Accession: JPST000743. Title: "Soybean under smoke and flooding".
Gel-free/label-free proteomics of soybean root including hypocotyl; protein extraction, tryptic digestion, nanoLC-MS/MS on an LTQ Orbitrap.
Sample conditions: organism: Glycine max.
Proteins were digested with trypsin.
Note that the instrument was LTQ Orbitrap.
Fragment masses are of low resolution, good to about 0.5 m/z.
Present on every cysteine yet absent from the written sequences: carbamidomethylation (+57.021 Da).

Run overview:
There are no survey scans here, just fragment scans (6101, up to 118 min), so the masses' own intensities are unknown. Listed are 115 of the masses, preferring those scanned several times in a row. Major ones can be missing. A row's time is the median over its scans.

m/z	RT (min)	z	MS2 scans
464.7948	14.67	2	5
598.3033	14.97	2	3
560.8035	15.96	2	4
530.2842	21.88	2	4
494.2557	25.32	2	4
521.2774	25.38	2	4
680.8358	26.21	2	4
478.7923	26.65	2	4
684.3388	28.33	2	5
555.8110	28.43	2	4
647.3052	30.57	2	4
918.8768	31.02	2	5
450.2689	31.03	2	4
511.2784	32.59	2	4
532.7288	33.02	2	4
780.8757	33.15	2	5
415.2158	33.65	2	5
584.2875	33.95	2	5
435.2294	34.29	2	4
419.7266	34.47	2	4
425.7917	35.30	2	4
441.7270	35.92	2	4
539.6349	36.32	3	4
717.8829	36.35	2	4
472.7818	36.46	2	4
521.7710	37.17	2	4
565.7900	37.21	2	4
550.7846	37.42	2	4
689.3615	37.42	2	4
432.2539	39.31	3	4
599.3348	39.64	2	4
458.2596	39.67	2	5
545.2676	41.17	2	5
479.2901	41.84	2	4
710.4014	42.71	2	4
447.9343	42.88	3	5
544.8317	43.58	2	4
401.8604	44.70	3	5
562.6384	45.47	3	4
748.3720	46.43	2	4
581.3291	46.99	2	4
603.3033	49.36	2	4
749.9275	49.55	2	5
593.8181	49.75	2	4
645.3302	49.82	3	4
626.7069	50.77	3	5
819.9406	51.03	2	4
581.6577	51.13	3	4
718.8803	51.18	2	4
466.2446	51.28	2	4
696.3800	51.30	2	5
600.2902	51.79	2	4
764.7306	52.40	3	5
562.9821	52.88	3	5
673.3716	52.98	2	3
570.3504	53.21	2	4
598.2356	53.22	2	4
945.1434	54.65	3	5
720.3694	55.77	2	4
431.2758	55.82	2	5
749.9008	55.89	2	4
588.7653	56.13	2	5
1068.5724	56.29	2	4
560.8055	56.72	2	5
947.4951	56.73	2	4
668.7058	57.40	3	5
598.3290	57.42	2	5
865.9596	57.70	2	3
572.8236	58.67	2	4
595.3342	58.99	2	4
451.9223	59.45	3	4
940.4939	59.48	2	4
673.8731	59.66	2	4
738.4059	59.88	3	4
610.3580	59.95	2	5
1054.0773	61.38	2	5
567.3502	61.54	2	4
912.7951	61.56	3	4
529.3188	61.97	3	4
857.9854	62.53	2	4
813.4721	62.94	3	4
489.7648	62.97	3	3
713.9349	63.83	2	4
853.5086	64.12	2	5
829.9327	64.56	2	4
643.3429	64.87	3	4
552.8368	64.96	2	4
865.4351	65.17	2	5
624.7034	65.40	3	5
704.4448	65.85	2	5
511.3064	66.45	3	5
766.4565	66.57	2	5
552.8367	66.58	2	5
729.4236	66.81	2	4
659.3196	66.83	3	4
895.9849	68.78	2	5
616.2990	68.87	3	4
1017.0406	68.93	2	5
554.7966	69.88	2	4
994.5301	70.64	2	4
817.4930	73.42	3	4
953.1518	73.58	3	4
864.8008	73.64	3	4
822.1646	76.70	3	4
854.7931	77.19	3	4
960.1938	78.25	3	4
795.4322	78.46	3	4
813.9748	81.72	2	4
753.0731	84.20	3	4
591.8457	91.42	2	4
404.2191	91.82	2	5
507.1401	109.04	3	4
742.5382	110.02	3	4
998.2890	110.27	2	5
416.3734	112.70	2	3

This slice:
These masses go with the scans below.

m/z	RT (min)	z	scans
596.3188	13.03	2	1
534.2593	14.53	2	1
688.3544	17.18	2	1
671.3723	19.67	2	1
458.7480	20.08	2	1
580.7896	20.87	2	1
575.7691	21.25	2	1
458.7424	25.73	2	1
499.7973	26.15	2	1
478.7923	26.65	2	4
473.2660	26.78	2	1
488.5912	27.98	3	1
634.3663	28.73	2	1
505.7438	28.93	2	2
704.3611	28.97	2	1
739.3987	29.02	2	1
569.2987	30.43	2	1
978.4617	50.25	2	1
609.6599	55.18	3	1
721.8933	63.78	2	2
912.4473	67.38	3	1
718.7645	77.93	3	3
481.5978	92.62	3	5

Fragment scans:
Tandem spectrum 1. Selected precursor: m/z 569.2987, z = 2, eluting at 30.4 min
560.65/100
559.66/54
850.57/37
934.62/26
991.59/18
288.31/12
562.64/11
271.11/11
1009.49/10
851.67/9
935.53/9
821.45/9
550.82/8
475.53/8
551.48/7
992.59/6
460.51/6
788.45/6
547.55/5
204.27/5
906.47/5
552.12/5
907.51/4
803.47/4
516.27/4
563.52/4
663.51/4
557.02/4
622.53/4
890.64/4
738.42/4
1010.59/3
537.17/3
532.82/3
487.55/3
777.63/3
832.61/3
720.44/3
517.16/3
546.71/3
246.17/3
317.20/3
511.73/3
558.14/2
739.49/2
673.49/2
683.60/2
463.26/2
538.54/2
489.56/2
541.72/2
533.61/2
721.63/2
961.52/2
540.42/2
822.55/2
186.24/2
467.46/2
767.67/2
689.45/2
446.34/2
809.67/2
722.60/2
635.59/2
Assignments: precursor-H2O²⁺ = 560.65, y8 = 850.57, b8 = 934.62, b9 = 991.59, b2 = 288.31, b2-NH3 = 271.11, y8 M+1 = 851.67, b8 M+1 = 935.53, b7 = 821.45, b9 M+1 = 992.59, y2 = 204.27, b7-H2O = 803.47, b4 = 516.27, b5 = 663.51, y6 = 622.53, y8-H2O = 832.61, b6 = 720.44, b7 M+1 = 822.55, y2-H2O = 186.24
Likeliest peptide: MRPMFGTLGK - 99%

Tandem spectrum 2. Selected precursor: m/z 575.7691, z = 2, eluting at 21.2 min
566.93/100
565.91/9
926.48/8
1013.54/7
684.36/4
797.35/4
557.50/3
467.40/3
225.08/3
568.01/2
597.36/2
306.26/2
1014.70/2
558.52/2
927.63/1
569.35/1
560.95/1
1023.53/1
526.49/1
Assignments: precursor-H2O²⁺ = 566.93, y8 = 926.48, y9 = 1013.54, y6 = 684.36, y7 = 797.35, b4 = 467.40, b2 = 225.08, y9 M+1 = 1014.70, y8 M+1 = 927.63
Likeliest peptide: HSELSAYMGR - 99%

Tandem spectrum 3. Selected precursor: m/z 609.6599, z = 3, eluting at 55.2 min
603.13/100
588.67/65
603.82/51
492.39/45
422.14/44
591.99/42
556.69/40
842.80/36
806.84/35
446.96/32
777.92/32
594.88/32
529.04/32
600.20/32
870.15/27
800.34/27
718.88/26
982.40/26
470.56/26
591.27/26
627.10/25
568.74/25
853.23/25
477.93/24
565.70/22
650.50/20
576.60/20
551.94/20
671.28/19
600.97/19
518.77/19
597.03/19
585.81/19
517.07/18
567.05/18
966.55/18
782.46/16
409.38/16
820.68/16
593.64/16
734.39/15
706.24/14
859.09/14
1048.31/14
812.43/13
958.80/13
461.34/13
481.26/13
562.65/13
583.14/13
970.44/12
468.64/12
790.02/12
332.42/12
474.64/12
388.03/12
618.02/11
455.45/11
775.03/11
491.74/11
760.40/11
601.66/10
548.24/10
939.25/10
Assignments: nothing assigned
Likeliest peptide: not identified

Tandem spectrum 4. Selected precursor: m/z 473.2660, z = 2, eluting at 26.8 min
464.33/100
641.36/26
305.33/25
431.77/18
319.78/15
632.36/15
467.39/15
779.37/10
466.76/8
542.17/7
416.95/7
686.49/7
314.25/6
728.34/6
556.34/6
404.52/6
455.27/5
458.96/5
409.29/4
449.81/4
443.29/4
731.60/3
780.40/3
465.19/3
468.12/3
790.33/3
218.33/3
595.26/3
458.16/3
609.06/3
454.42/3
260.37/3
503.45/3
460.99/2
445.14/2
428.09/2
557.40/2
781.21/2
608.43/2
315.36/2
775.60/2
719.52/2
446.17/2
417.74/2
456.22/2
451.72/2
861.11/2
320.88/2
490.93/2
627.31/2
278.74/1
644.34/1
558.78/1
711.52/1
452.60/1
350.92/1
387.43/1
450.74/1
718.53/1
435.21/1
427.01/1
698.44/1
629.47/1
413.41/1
Assignments: precursor-H2O²⁺ = 464.33, b6 = 641.36, y3 = 305.33, y6 = 632.36, y8²⁺ = 416.95, b3 = 314.25, b7 = 728.34, b4 = 443.29, y7 = 731.60, y2 = 218.33, y5 = 503.45
Likeliest peptide: [+42.0106]-ATVEVVSAK - 99%

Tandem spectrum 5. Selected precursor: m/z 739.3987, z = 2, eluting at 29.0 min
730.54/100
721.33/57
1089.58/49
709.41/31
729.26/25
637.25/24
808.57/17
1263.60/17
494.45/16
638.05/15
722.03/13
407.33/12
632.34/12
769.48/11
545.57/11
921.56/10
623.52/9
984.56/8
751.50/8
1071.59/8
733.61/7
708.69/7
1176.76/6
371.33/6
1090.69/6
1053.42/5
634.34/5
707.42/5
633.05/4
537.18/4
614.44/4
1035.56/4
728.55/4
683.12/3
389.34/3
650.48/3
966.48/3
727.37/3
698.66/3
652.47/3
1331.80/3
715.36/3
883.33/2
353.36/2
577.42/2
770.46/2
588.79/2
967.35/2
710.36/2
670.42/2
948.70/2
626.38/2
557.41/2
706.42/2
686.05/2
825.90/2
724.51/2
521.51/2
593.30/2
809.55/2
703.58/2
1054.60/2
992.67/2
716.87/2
Assignments: precursor-H2O²⁺ = 730.54, y10 = 1089.58, y6 = 709.41, y7 = 808.57, y12 = 1263.60, y4 = 494.45, y3 = 407.33, y12²⁺ = 632.34, b8 = 769.48, y10²⁺ = 545.57, y8 = 921.56, y12-H2O²⁺ = 623.52, b10 = 984.56, b8-H2O = 751.50, y11 = 1176.76, b4-H2O = 371.33, y10 M+1 = 1090.69, y13²⁺ = 683.12, b10-H2O = 966.48, b7-H2O = 652.47, b13 = 1331.80, y5-H2O = 577.42, b8 M+1 = 770.46, b10-H2O M+1 = 967.35, y6 M+1 = 710.36, b7 = 670.42, y7 M+1 = 809.55
Likeliest peptide: LTSSPALVNTSPYK - 99%

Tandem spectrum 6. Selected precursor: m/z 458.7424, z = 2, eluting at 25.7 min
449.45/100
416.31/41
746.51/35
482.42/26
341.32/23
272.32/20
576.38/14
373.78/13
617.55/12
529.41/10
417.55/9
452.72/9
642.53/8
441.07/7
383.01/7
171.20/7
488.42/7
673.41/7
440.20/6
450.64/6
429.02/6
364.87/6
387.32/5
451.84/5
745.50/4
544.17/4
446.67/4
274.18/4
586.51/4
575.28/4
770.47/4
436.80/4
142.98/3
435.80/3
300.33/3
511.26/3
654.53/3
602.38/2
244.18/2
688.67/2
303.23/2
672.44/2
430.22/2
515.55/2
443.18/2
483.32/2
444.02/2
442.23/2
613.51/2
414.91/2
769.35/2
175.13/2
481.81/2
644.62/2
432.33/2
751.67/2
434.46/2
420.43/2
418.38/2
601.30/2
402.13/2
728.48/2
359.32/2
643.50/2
Assignments: precursor-H2O²⁺ = 449.45, y6 = 746.51, y3 = 341.32, a3 = 272.32, b5 = 576.38, y6²⁺ = 373.78, y5 = 617.55, b2 = 171.20, y4 = 488.42, b6 = 673.41, b7 = 770.47, b3 = 300.33, y2 = 244.18, y6-H2O = 728.48
Likeliest peptide: GLEEFPPK - 99%

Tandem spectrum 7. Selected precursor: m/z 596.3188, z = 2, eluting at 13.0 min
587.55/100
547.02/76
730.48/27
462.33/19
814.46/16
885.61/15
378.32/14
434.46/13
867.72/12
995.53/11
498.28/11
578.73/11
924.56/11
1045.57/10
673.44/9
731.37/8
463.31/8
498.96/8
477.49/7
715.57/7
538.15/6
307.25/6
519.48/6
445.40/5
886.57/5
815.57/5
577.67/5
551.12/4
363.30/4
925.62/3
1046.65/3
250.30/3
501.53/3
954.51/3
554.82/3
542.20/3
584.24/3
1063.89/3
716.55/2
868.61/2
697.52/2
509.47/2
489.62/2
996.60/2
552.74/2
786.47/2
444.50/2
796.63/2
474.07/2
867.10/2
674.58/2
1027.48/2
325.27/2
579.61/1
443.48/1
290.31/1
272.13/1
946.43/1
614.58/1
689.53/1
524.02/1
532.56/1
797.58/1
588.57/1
Assignments: precursor-H2O²⁺ = 587.55, y11²⁺ = 547.02, y7 = 730.48, b5 = 462.33, b9 = 814.46, b10 = 885.61, y3 = 378.32, y8 or b10-H2O = 867.72, y10 = 995.53, y10²⁺ = 498.28, y9 = 924.56, b11 = 1045.57, y6 = 673.44, y7 M+1 = 731.37, b5 M+1 = 463.31, y4 = 477.49, b8 = 715.57, b6 = 519.48, b10 M+1 = 886.57, b9 M+1 = 815.57, y9 M+1 = 925.62, b11 M+1 = 1046.65, b3-H2O = 250.30, b8 M+1 = 716.55, b8-H2O = 697.52, y10 M+1 = 996.60, y6 M+1 = 674.58
Likeliest peptide: VPAGHGPVVACK - 99%

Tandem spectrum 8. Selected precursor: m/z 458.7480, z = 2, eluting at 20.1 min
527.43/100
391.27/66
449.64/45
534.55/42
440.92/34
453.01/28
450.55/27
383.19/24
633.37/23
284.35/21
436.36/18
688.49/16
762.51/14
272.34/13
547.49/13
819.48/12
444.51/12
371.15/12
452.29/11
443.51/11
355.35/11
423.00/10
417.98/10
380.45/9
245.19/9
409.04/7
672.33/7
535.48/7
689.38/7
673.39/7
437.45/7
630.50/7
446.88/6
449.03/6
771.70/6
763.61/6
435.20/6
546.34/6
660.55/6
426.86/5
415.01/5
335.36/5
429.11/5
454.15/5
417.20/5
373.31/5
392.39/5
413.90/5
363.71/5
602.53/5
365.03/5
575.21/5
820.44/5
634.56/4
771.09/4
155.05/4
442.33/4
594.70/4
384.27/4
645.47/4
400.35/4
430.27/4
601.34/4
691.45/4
Assignments: precursor-H2O²⁺ = 449.64, y4 = 534.55, b4 = 383.19, y5 = 633.37, b3 = 284.35, y6 = 762.51, y2 = 272.34, y7 = 819.48, y3 = 371.15, y4 M+1 = 535.48, y6 M+1 = 763.61, b5 = 546.34, y7 M+1 = 820.44, y5 M+1 = 634.56, b2 = 155.05, b4 M+1 = 384.27, b6 = 645.47
Likeliest peptide: PGEVYVPR - 99%

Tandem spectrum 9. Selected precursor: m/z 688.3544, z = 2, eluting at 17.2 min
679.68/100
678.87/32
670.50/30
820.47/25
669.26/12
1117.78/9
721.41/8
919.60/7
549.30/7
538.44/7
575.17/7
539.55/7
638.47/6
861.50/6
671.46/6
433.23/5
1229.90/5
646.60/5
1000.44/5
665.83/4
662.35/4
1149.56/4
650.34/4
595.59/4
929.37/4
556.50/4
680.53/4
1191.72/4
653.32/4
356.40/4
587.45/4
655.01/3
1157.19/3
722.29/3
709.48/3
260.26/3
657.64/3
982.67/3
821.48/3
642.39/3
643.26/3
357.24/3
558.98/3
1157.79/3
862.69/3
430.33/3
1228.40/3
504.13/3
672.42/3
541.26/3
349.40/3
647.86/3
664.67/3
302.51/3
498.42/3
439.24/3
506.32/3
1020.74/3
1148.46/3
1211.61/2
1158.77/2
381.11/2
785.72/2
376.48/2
Assignments: precursor-H2O²⁺ = 679.68, y9 = 820.47, y8 = 721.41, y10 = 919.60, y6 = 549.30, b6-H2O = 538.44, b7-NH3 = 638.47, y7 = 650.34, b6 = 556.50, y13 = 1191.72, b4 = 356.40, y8 M+1 = 722.29, b8-NH3 = 709.48, y9 M+1 = 821.48, b5-H2O = 439.24, b14-H2O = 1211.61
Likeliest peptide: LAGNTVVATCGGGAK - 99%

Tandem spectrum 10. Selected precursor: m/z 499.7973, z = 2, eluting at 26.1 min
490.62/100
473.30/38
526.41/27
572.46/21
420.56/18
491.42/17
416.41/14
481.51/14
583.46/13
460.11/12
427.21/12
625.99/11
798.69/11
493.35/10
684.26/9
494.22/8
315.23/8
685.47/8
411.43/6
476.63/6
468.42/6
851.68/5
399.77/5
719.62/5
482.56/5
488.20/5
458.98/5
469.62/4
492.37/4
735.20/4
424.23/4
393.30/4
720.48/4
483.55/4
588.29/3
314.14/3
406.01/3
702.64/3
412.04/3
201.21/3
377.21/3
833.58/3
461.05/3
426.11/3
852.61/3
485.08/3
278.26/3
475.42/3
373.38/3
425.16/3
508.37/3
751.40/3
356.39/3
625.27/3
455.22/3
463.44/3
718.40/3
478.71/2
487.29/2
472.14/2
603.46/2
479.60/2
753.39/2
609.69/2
Assignments: precursor-H2O²⁺ = 490.62, y5 = 473.30, b5 = 526.41, y6 = 572.46, y4 = 416.41, b6 = 583.46, b4 = 427.21, y8 = 798.69, b7 = 684.26, y3 = 315.23, b3 = 314.14, b5-H2O = 508.37
Likeliest peptide: AELLVGTPAK - 99%

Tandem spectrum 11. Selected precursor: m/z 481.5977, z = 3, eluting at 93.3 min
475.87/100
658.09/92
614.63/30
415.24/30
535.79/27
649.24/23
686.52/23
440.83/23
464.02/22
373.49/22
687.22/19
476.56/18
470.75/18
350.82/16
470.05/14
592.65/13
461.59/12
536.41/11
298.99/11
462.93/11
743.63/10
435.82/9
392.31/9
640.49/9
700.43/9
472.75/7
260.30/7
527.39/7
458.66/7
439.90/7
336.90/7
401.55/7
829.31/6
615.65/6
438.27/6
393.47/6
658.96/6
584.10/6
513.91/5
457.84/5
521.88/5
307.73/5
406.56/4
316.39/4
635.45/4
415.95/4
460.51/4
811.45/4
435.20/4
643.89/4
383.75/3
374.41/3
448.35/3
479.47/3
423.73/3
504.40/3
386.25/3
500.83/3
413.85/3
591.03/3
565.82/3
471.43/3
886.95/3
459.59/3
Assignments: precursor-H2O³⁺ = 475.87, y10²⁺ = 658.09, y5 = 614.63, b7²⁺ = 415.24, b9²⁺ = 535.79, b11²⁺ or y10-H2O²⁺ = 649.24, y11²⁺ = 686.52, y3 = 373.49, b6²⁺ = 350.82, b10²⁺ = 592.65, y6 = 743.63, b6 = 700.43, y2 = 260.30, y5 M+1 = 615.65, y3 M+1 = 374.41, b8²⁺ = 479.47
Likeliest peptide: AGFHTWEQLILK - 99%

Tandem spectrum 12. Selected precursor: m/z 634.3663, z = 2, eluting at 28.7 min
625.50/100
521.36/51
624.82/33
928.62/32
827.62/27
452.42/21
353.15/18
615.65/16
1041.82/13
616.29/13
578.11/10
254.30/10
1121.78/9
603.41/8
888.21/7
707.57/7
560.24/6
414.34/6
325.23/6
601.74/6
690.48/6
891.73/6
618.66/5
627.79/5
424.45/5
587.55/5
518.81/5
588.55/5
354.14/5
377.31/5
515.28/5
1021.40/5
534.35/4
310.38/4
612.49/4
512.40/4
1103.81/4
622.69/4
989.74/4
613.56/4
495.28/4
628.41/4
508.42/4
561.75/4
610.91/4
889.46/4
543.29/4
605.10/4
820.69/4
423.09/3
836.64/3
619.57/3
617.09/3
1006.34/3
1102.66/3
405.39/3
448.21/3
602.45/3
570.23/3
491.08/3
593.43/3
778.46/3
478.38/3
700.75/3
Assignments: precursor-H2O²⁺ = 625.50, y9²⁺ = 521.36, y8 = 928.62, y7 = 827.62, y9 = 1041.82, y10²⁺ = 578.11, b10 = 1121.78, b6 = 707.57, y7²⁺ = 414.34, y6 = 690.48, b8 = 891.73, y3 = 377.31, b10-H2O = 1103.81, b7 = 820.69
Likeliest peptide: LLLTHEIATEK - 99%

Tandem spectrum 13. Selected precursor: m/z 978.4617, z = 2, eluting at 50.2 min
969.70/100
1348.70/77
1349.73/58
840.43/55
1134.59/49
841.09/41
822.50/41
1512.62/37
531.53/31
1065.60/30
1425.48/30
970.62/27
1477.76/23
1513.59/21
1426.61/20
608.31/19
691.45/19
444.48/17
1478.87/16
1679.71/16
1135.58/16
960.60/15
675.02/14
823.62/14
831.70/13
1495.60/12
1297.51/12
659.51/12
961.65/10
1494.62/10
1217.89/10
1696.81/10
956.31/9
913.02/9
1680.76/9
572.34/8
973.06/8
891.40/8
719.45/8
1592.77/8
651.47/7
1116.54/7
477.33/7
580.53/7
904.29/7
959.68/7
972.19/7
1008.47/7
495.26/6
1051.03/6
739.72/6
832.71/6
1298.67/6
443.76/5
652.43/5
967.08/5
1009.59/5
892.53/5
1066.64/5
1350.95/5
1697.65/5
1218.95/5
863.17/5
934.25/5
Assignments: precursor-H2O²⁺ = 969.70, y11 = 1348.70, y11 M+1 = 1349.73, y14²⁺ = 840.43, b9 = 1134.59, y7 = 822.50, b12 = 1512.62, y5 = 531.53, y9 = 1065.60, y12 = 1477.76, b12 M+1 = 1513.59, b5 = 608.31, y4 = 444.48, y12 M+1 = 1478.87, b14-NH3 or y14 = 1679.71, b9 M+1 = 1135.58, y11²⁺ = 675.02, y7 M+1 = 823.62, b12-NH3 = 1495.60, b10 = 1297.51, y6 = 659.51, b12-H2O = 1494.62, b14 = 1696.81, b15²⁺ = 913.02, b7 = 891.40, b9-H2O = 1116.54, y8 = 1008.47, b10 M+1 = 1298.67, y8 M+1 = 1009.59, b7 M+1 = 892.53, y9 M+1 = 1066.64, b14 M+1 = 1697.65
Likeliest peptide: YISDEPWGWYQSPSKL - 99%

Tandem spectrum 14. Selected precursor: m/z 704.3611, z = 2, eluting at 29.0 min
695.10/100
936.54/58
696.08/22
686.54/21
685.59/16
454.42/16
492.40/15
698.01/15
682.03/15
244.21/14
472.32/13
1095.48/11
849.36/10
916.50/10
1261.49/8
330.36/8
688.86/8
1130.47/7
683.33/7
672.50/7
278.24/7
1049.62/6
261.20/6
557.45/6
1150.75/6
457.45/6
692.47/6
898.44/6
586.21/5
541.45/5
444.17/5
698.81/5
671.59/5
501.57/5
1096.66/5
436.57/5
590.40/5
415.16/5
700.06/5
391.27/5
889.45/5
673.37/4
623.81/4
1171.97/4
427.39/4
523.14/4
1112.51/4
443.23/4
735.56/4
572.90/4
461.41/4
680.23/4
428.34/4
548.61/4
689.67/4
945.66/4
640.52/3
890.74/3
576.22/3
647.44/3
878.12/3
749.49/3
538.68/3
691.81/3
Assignments: precursor-H2O²⁺ = 695.10, y9 = 936.54, b5-H2O = 454.42, y4 = 492.40, b5 = 472.32, y8 = 849.36, b10 = 916.50, b13 = 1261.49, y2 = 278.24, y10 = 1049.62, y2-NH3 = 261.20, y11 = 1150.75, b10-H2O = 898.44, b6-H2O = 541.45, y3 = 391.27, y7 = 735.56
Likeliest peptide: GTVTISNDGATIMK - 99%

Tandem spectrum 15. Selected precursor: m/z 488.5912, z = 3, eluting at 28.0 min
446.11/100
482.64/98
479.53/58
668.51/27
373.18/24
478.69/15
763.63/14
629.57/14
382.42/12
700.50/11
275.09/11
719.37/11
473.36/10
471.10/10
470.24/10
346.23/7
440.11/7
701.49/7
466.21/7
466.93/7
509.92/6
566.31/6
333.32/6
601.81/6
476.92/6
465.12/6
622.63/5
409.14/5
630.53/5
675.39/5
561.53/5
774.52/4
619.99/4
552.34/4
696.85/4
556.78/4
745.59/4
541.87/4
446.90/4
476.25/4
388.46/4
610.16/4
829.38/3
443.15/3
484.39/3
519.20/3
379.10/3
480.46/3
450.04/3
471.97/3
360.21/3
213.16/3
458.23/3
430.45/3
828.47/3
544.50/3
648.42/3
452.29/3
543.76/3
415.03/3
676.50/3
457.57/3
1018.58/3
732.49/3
Assignments: y4 or y13³⁺ = 446.11, precursor-H2O³⁺ = 482.64, y13²⁺ = 668.51, y7²⁺ = 373.18, b5 = 382.42, b8 = 719.37, y9²⁺ = 473.36, b11²⁺ = 509.92, b12²⁺ = 566.31, y3 = 333.32, b13²⁺ = 601.81, y12²⁺ = 619.99, y10²⁺ = 541.87, b6 = 519.20, b8²⁺ = 360.21, y6 = 648.42, b10²⁺ = 452.29, b11 = 1018.58
Likeliest peptide: AGPGVHLSPSDIASR - 99%

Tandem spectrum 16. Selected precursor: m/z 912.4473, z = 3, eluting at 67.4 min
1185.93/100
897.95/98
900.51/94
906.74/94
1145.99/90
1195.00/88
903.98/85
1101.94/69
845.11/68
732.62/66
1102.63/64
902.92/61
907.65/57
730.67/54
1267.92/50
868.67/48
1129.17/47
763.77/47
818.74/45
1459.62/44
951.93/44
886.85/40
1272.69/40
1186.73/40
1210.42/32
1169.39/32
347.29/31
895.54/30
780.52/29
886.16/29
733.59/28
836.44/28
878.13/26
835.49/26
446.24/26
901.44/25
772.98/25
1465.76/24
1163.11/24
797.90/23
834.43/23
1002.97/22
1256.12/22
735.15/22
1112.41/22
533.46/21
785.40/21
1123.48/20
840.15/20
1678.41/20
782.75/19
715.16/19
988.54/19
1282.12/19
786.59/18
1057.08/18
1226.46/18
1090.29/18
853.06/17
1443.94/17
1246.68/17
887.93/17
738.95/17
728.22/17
Assignments: precursor-H2O³⁺ = 906.74, b23²⁺ = 1145.99, y24²⁺ = 1195.00, y8 = 732.62, b17²⁺ = 902.92, b12 = 1267.92, y16²⁺ = 763.77, y3 = 347.29, b7 = 780.52, y8 M+1 = 733.59, y4 = 446.24, b19²⁺ = 1002.97, y15²⁺ = 735.15, y5 = 533.46
Likeliest peptide: SLFPSTFLFGIGSSAYQAEGAASVDGR - 90%

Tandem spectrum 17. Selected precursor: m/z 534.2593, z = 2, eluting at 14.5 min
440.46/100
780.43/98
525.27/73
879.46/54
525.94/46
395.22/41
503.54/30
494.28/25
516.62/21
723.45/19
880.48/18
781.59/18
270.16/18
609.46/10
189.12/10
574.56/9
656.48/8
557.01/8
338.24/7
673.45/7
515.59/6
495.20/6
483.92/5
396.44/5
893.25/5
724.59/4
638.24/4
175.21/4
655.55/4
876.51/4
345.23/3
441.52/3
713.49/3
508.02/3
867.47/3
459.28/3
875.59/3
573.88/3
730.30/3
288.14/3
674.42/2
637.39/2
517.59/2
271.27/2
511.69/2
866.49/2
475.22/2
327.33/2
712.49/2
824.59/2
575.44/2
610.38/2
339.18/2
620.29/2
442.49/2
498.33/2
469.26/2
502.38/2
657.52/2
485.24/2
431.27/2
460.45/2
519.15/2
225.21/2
Assignments: y8²⁺ = 440.46, y7 = 780.43, precursor-H2O²⁺ = 525.27, y8 = 879.46, y3 = 395.22, y4 = 494.28, y6 = 723.45, y8 M+1 = 880.48, y7 M+1 = 781.59, b3-H2O = 270.16, y5 = 609.46, b2 = 189.12, b7-NH3 = 656.48, y2 = 338.24, b7 = 673.45, y4 M+1 = 495.20, y9²⁺ = 483.92, y6 M+1 = 724.59, y1 = 175.21, b9-NH3 = 876.51, b4 = 345.23, b5 = 459.28, b9-H2O = 875.59, b8 = 730.30, b3 = 288.14, b7 M+1 = 674.42, b4-H2O = 327.33, b8-H2O = 712.49, y5 M+1 = 610.38, b7-NH3 M+1 = 657.52
Likeliest peptide: TSVGNDVGYR - 99%

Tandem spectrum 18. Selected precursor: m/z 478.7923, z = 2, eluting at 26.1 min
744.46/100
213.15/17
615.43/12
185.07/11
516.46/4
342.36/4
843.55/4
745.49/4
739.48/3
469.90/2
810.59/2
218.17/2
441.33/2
Assignments: y7 = 744.46, b2 = 213.15, y6 = 615.43, a2 = 185.07, y5 = 516.46, b3 = 342.36, y8 = 843.55, y7 M+1 = 745.49, b7 = 739.48, precursor-H2O²⁺ = 469.90, b8 = 810.59, y2 = 218.17, b4 = 441.33
Likeliest peptide: IVEVNALAK - 99%

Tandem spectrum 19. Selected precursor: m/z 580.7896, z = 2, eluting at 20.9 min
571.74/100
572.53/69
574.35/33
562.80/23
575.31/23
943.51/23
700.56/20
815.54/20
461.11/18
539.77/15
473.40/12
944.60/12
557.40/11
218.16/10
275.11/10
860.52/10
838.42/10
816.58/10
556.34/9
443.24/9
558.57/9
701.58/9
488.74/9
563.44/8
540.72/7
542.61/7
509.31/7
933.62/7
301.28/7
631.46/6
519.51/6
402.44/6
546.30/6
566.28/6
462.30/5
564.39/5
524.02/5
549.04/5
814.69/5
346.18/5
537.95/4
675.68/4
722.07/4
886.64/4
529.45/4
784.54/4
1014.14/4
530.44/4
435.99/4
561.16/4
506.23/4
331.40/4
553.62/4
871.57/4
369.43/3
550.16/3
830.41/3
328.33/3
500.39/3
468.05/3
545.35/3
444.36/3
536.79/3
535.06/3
Assignments: precursor-H2O²⁺ = 571.74, b6 = 574.35, b10 or y10 = 943.51, y7 = 700.56, y8 = 815.54, b5 = 461.11, b2 or y2 = 218.16, b3 = 275.11, y8 M+1 = 816.58, b6-H2O = 556.34, b5-H2O = 443.24, y7 M+1 = 701.58, b7 = 631.46, y4 = 402.44, b5 M+1 = 462.30, b4 = 346.18, y9 = 886.64, y3 = 331.40, b9 = 830.41, b5-H2O M+1 = 444.36
Likeliest peptide: CGGADIGQAIAK - 99%

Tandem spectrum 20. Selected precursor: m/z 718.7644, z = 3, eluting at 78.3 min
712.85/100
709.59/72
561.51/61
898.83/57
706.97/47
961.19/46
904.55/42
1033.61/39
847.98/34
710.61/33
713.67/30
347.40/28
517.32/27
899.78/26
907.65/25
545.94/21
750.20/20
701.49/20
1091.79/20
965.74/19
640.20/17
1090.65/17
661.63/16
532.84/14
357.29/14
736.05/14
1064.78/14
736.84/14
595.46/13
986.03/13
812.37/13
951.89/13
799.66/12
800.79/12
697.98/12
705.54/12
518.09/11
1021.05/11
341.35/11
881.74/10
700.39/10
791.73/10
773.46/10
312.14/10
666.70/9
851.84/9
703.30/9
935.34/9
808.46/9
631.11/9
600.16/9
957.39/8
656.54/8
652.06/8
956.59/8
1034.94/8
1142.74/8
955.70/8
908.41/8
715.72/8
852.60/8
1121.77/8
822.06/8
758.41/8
Assignments: precursor-H2O³⁺ = 712.85, b12²⁺ = 561.51, y17-H2O²⁺ = 898.83, b19²⁺ = 961.19, b18²⁺ = 904.55, y9 = 1033.61, b17²⁺ = 847.98, y3 = 347.40, y17²⁺ = 907.65, y10²⁺ = 545.94, y14²⁺ = 750.20, b10 = 965.74, y10 = 1090.65, b11²⁺ = 532.84, b11 = 1064.78, y11²⁺ = 595.46, y19²⁺ = 986.03, y15²⁺ = 799.66, b4 = 341.35, b16²⁺ = 791.73, y18²⁺ = 957.39, b7 = 656.54, y12²⁺ = 652.06, b12 = 1121.77
Likeliest peptide: ALGVDTVPVLVGPVTYLLLSK - 99%

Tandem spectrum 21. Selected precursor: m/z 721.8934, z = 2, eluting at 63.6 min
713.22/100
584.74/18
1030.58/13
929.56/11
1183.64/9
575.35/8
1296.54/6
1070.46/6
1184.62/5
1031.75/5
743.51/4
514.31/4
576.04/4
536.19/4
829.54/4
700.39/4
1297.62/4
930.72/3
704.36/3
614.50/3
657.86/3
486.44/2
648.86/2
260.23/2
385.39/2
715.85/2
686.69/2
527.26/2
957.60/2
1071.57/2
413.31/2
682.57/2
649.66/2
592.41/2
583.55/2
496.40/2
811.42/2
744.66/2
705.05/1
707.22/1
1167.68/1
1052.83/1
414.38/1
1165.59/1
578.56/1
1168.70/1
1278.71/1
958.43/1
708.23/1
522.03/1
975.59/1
The same neutral mass as scan 11, in a different charge state, but 30 min earlier. The peaks in common include scan 11's b6, y2, y5, y6 and y10²⁺.
Assignments: precursor-H2O²⁺ = 713.22, y9²⁺ = 584.74, y8 = 1030.58, y7 = 929.56, b10 = 1183.64, y9-H2O²⁺ = 575.35, b9 = 1070.46, b10 M+1 = 1184.62, y8 M+1 = 1031.75, y6 = 743.51, b5 = 514.31, b7 = 829.54, b6 = 700.39, y7 M+1 = 930.72, y5 = 614.50, y10²⁺ = 657.86, y4 = 486.44, y2 = 260.23, a4 = 385.39, b8 = 957.60, b9 M+1 = 1071.57, b4 = 413.31, b7-H2O = 811.42, y6 M+1 = 744.66, b10-H2O = 1165.59, b11-H2O = 1278.71, b8 M+1 = 958.43
Likeliest peptide: AGFHTWEQLILK - 99%

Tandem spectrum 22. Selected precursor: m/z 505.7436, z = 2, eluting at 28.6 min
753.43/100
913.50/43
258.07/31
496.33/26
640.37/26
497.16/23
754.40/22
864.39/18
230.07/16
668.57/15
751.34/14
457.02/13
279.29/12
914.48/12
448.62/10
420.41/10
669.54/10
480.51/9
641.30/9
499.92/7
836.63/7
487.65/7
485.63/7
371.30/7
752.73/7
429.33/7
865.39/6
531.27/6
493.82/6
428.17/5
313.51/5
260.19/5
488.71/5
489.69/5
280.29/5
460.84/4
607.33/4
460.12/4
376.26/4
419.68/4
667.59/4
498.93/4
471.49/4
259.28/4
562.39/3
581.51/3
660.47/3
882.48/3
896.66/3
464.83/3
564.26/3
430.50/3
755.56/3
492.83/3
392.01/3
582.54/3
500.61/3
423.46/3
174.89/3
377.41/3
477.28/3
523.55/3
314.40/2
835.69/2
Assignments: y6 = 753.43, y7 = 913.50, b2 = 258.07, y5 = 640.37, y6 M+1 = 754.40, b7 = 864.39, a2 = 230.07, b6 = 751.34, y7 M+1 = 914.48, y4 = 480.51, y5 M+1 = 641.30, b3 = 371.30, b7 M+1 = 865.39, b4 = 531.27, y2 = 260.19, y3 = 423.46
Likeliest peptide: PCLCGYLK - 99%

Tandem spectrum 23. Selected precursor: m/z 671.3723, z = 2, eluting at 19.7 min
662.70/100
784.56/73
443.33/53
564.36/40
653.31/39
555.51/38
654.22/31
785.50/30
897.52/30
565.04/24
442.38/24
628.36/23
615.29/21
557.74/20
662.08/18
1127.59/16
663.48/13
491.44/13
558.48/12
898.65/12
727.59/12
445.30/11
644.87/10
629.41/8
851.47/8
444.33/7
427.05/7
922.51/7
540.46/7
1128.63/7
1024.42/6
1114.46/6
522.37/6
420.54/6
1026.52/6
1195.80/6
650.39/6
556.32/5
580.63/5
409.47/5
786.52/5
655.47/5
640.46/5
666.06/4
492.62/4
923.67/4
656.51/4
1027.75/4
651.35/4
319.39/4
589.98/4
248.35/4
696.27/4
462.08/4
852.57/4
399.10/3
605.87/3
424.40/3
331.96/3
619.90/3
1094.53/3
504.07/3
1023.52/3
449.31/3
Assignments: precursor-H2O²⁺ = 662.70, y8 = 784.56, y11²⁺ = 564.36, y11-H2O²⁺ = 555.51, y8 M+1 = 785.50, y9 = 897.52, y6 = 628.36, b6 = 615.29, y11 = 1127.59, y5 = 491.44, b5 = 558.48, y9 M+1 = 898.65, y7 = 727.59, b4 = 445.30, y6 M+1 = 629.41, b8 = 851.47, b9 = 922.51, b5-H2O = 540.46, y11 M+1 = 1128.63, y10 = 1026.52, b12 = 1195.80, y5 M+1 = 492.62, b9 M+1 = 923.67, y3 = 319.39, y2 = 248.35, b8 M+1 = 852.57, b11 = 1094.53, b10 = 1023.52, y9²⁺ = 449.31
Likeliest peptide: ITTEIGVHATATK - 99%

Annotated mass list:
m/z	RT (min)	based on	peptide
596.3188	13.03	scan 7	VPAGHGPVVACK
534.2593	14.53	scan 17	TSVGNDVGYR
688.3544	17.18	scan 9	LAGNTVVATCGGGAK
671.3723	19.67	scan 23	ITTEIGVHATATK
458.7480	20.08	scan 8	PGEVYVPR
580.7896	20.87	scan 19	CGGADIGQAIAK
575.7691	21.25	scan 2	HSELSAYMGR
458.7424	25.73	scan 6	GLEEFPPK
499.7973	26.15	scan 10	AELLVGTPAK
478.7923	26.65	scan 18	IVEVNALAK
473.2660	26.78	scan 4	[+42.0106]-ATVEVVSAK
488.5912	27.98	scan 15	AGPGVHLSPSDIASR
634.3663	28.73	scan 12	LLLTHEIATEK
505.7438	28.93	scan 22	PCLCGYLK
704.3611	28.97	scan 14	GTVTISNDGATIMK
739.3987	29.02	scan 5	LTSSPALVNTSPYK
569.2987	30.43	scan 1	MRPMFGTLGK
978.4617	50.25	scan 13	YISDEPWGWYQSPSKL
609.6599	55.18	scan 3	unknown
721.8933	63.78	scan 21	AGFHTWEQLILK
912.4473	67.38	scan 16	SLFPSTFLFGIGSSAYQAEGAASVDGR
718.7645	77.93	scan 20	ALGVDTVPVLVGPVTYLLLSK
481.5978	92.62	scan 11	AGFHTWEQLILK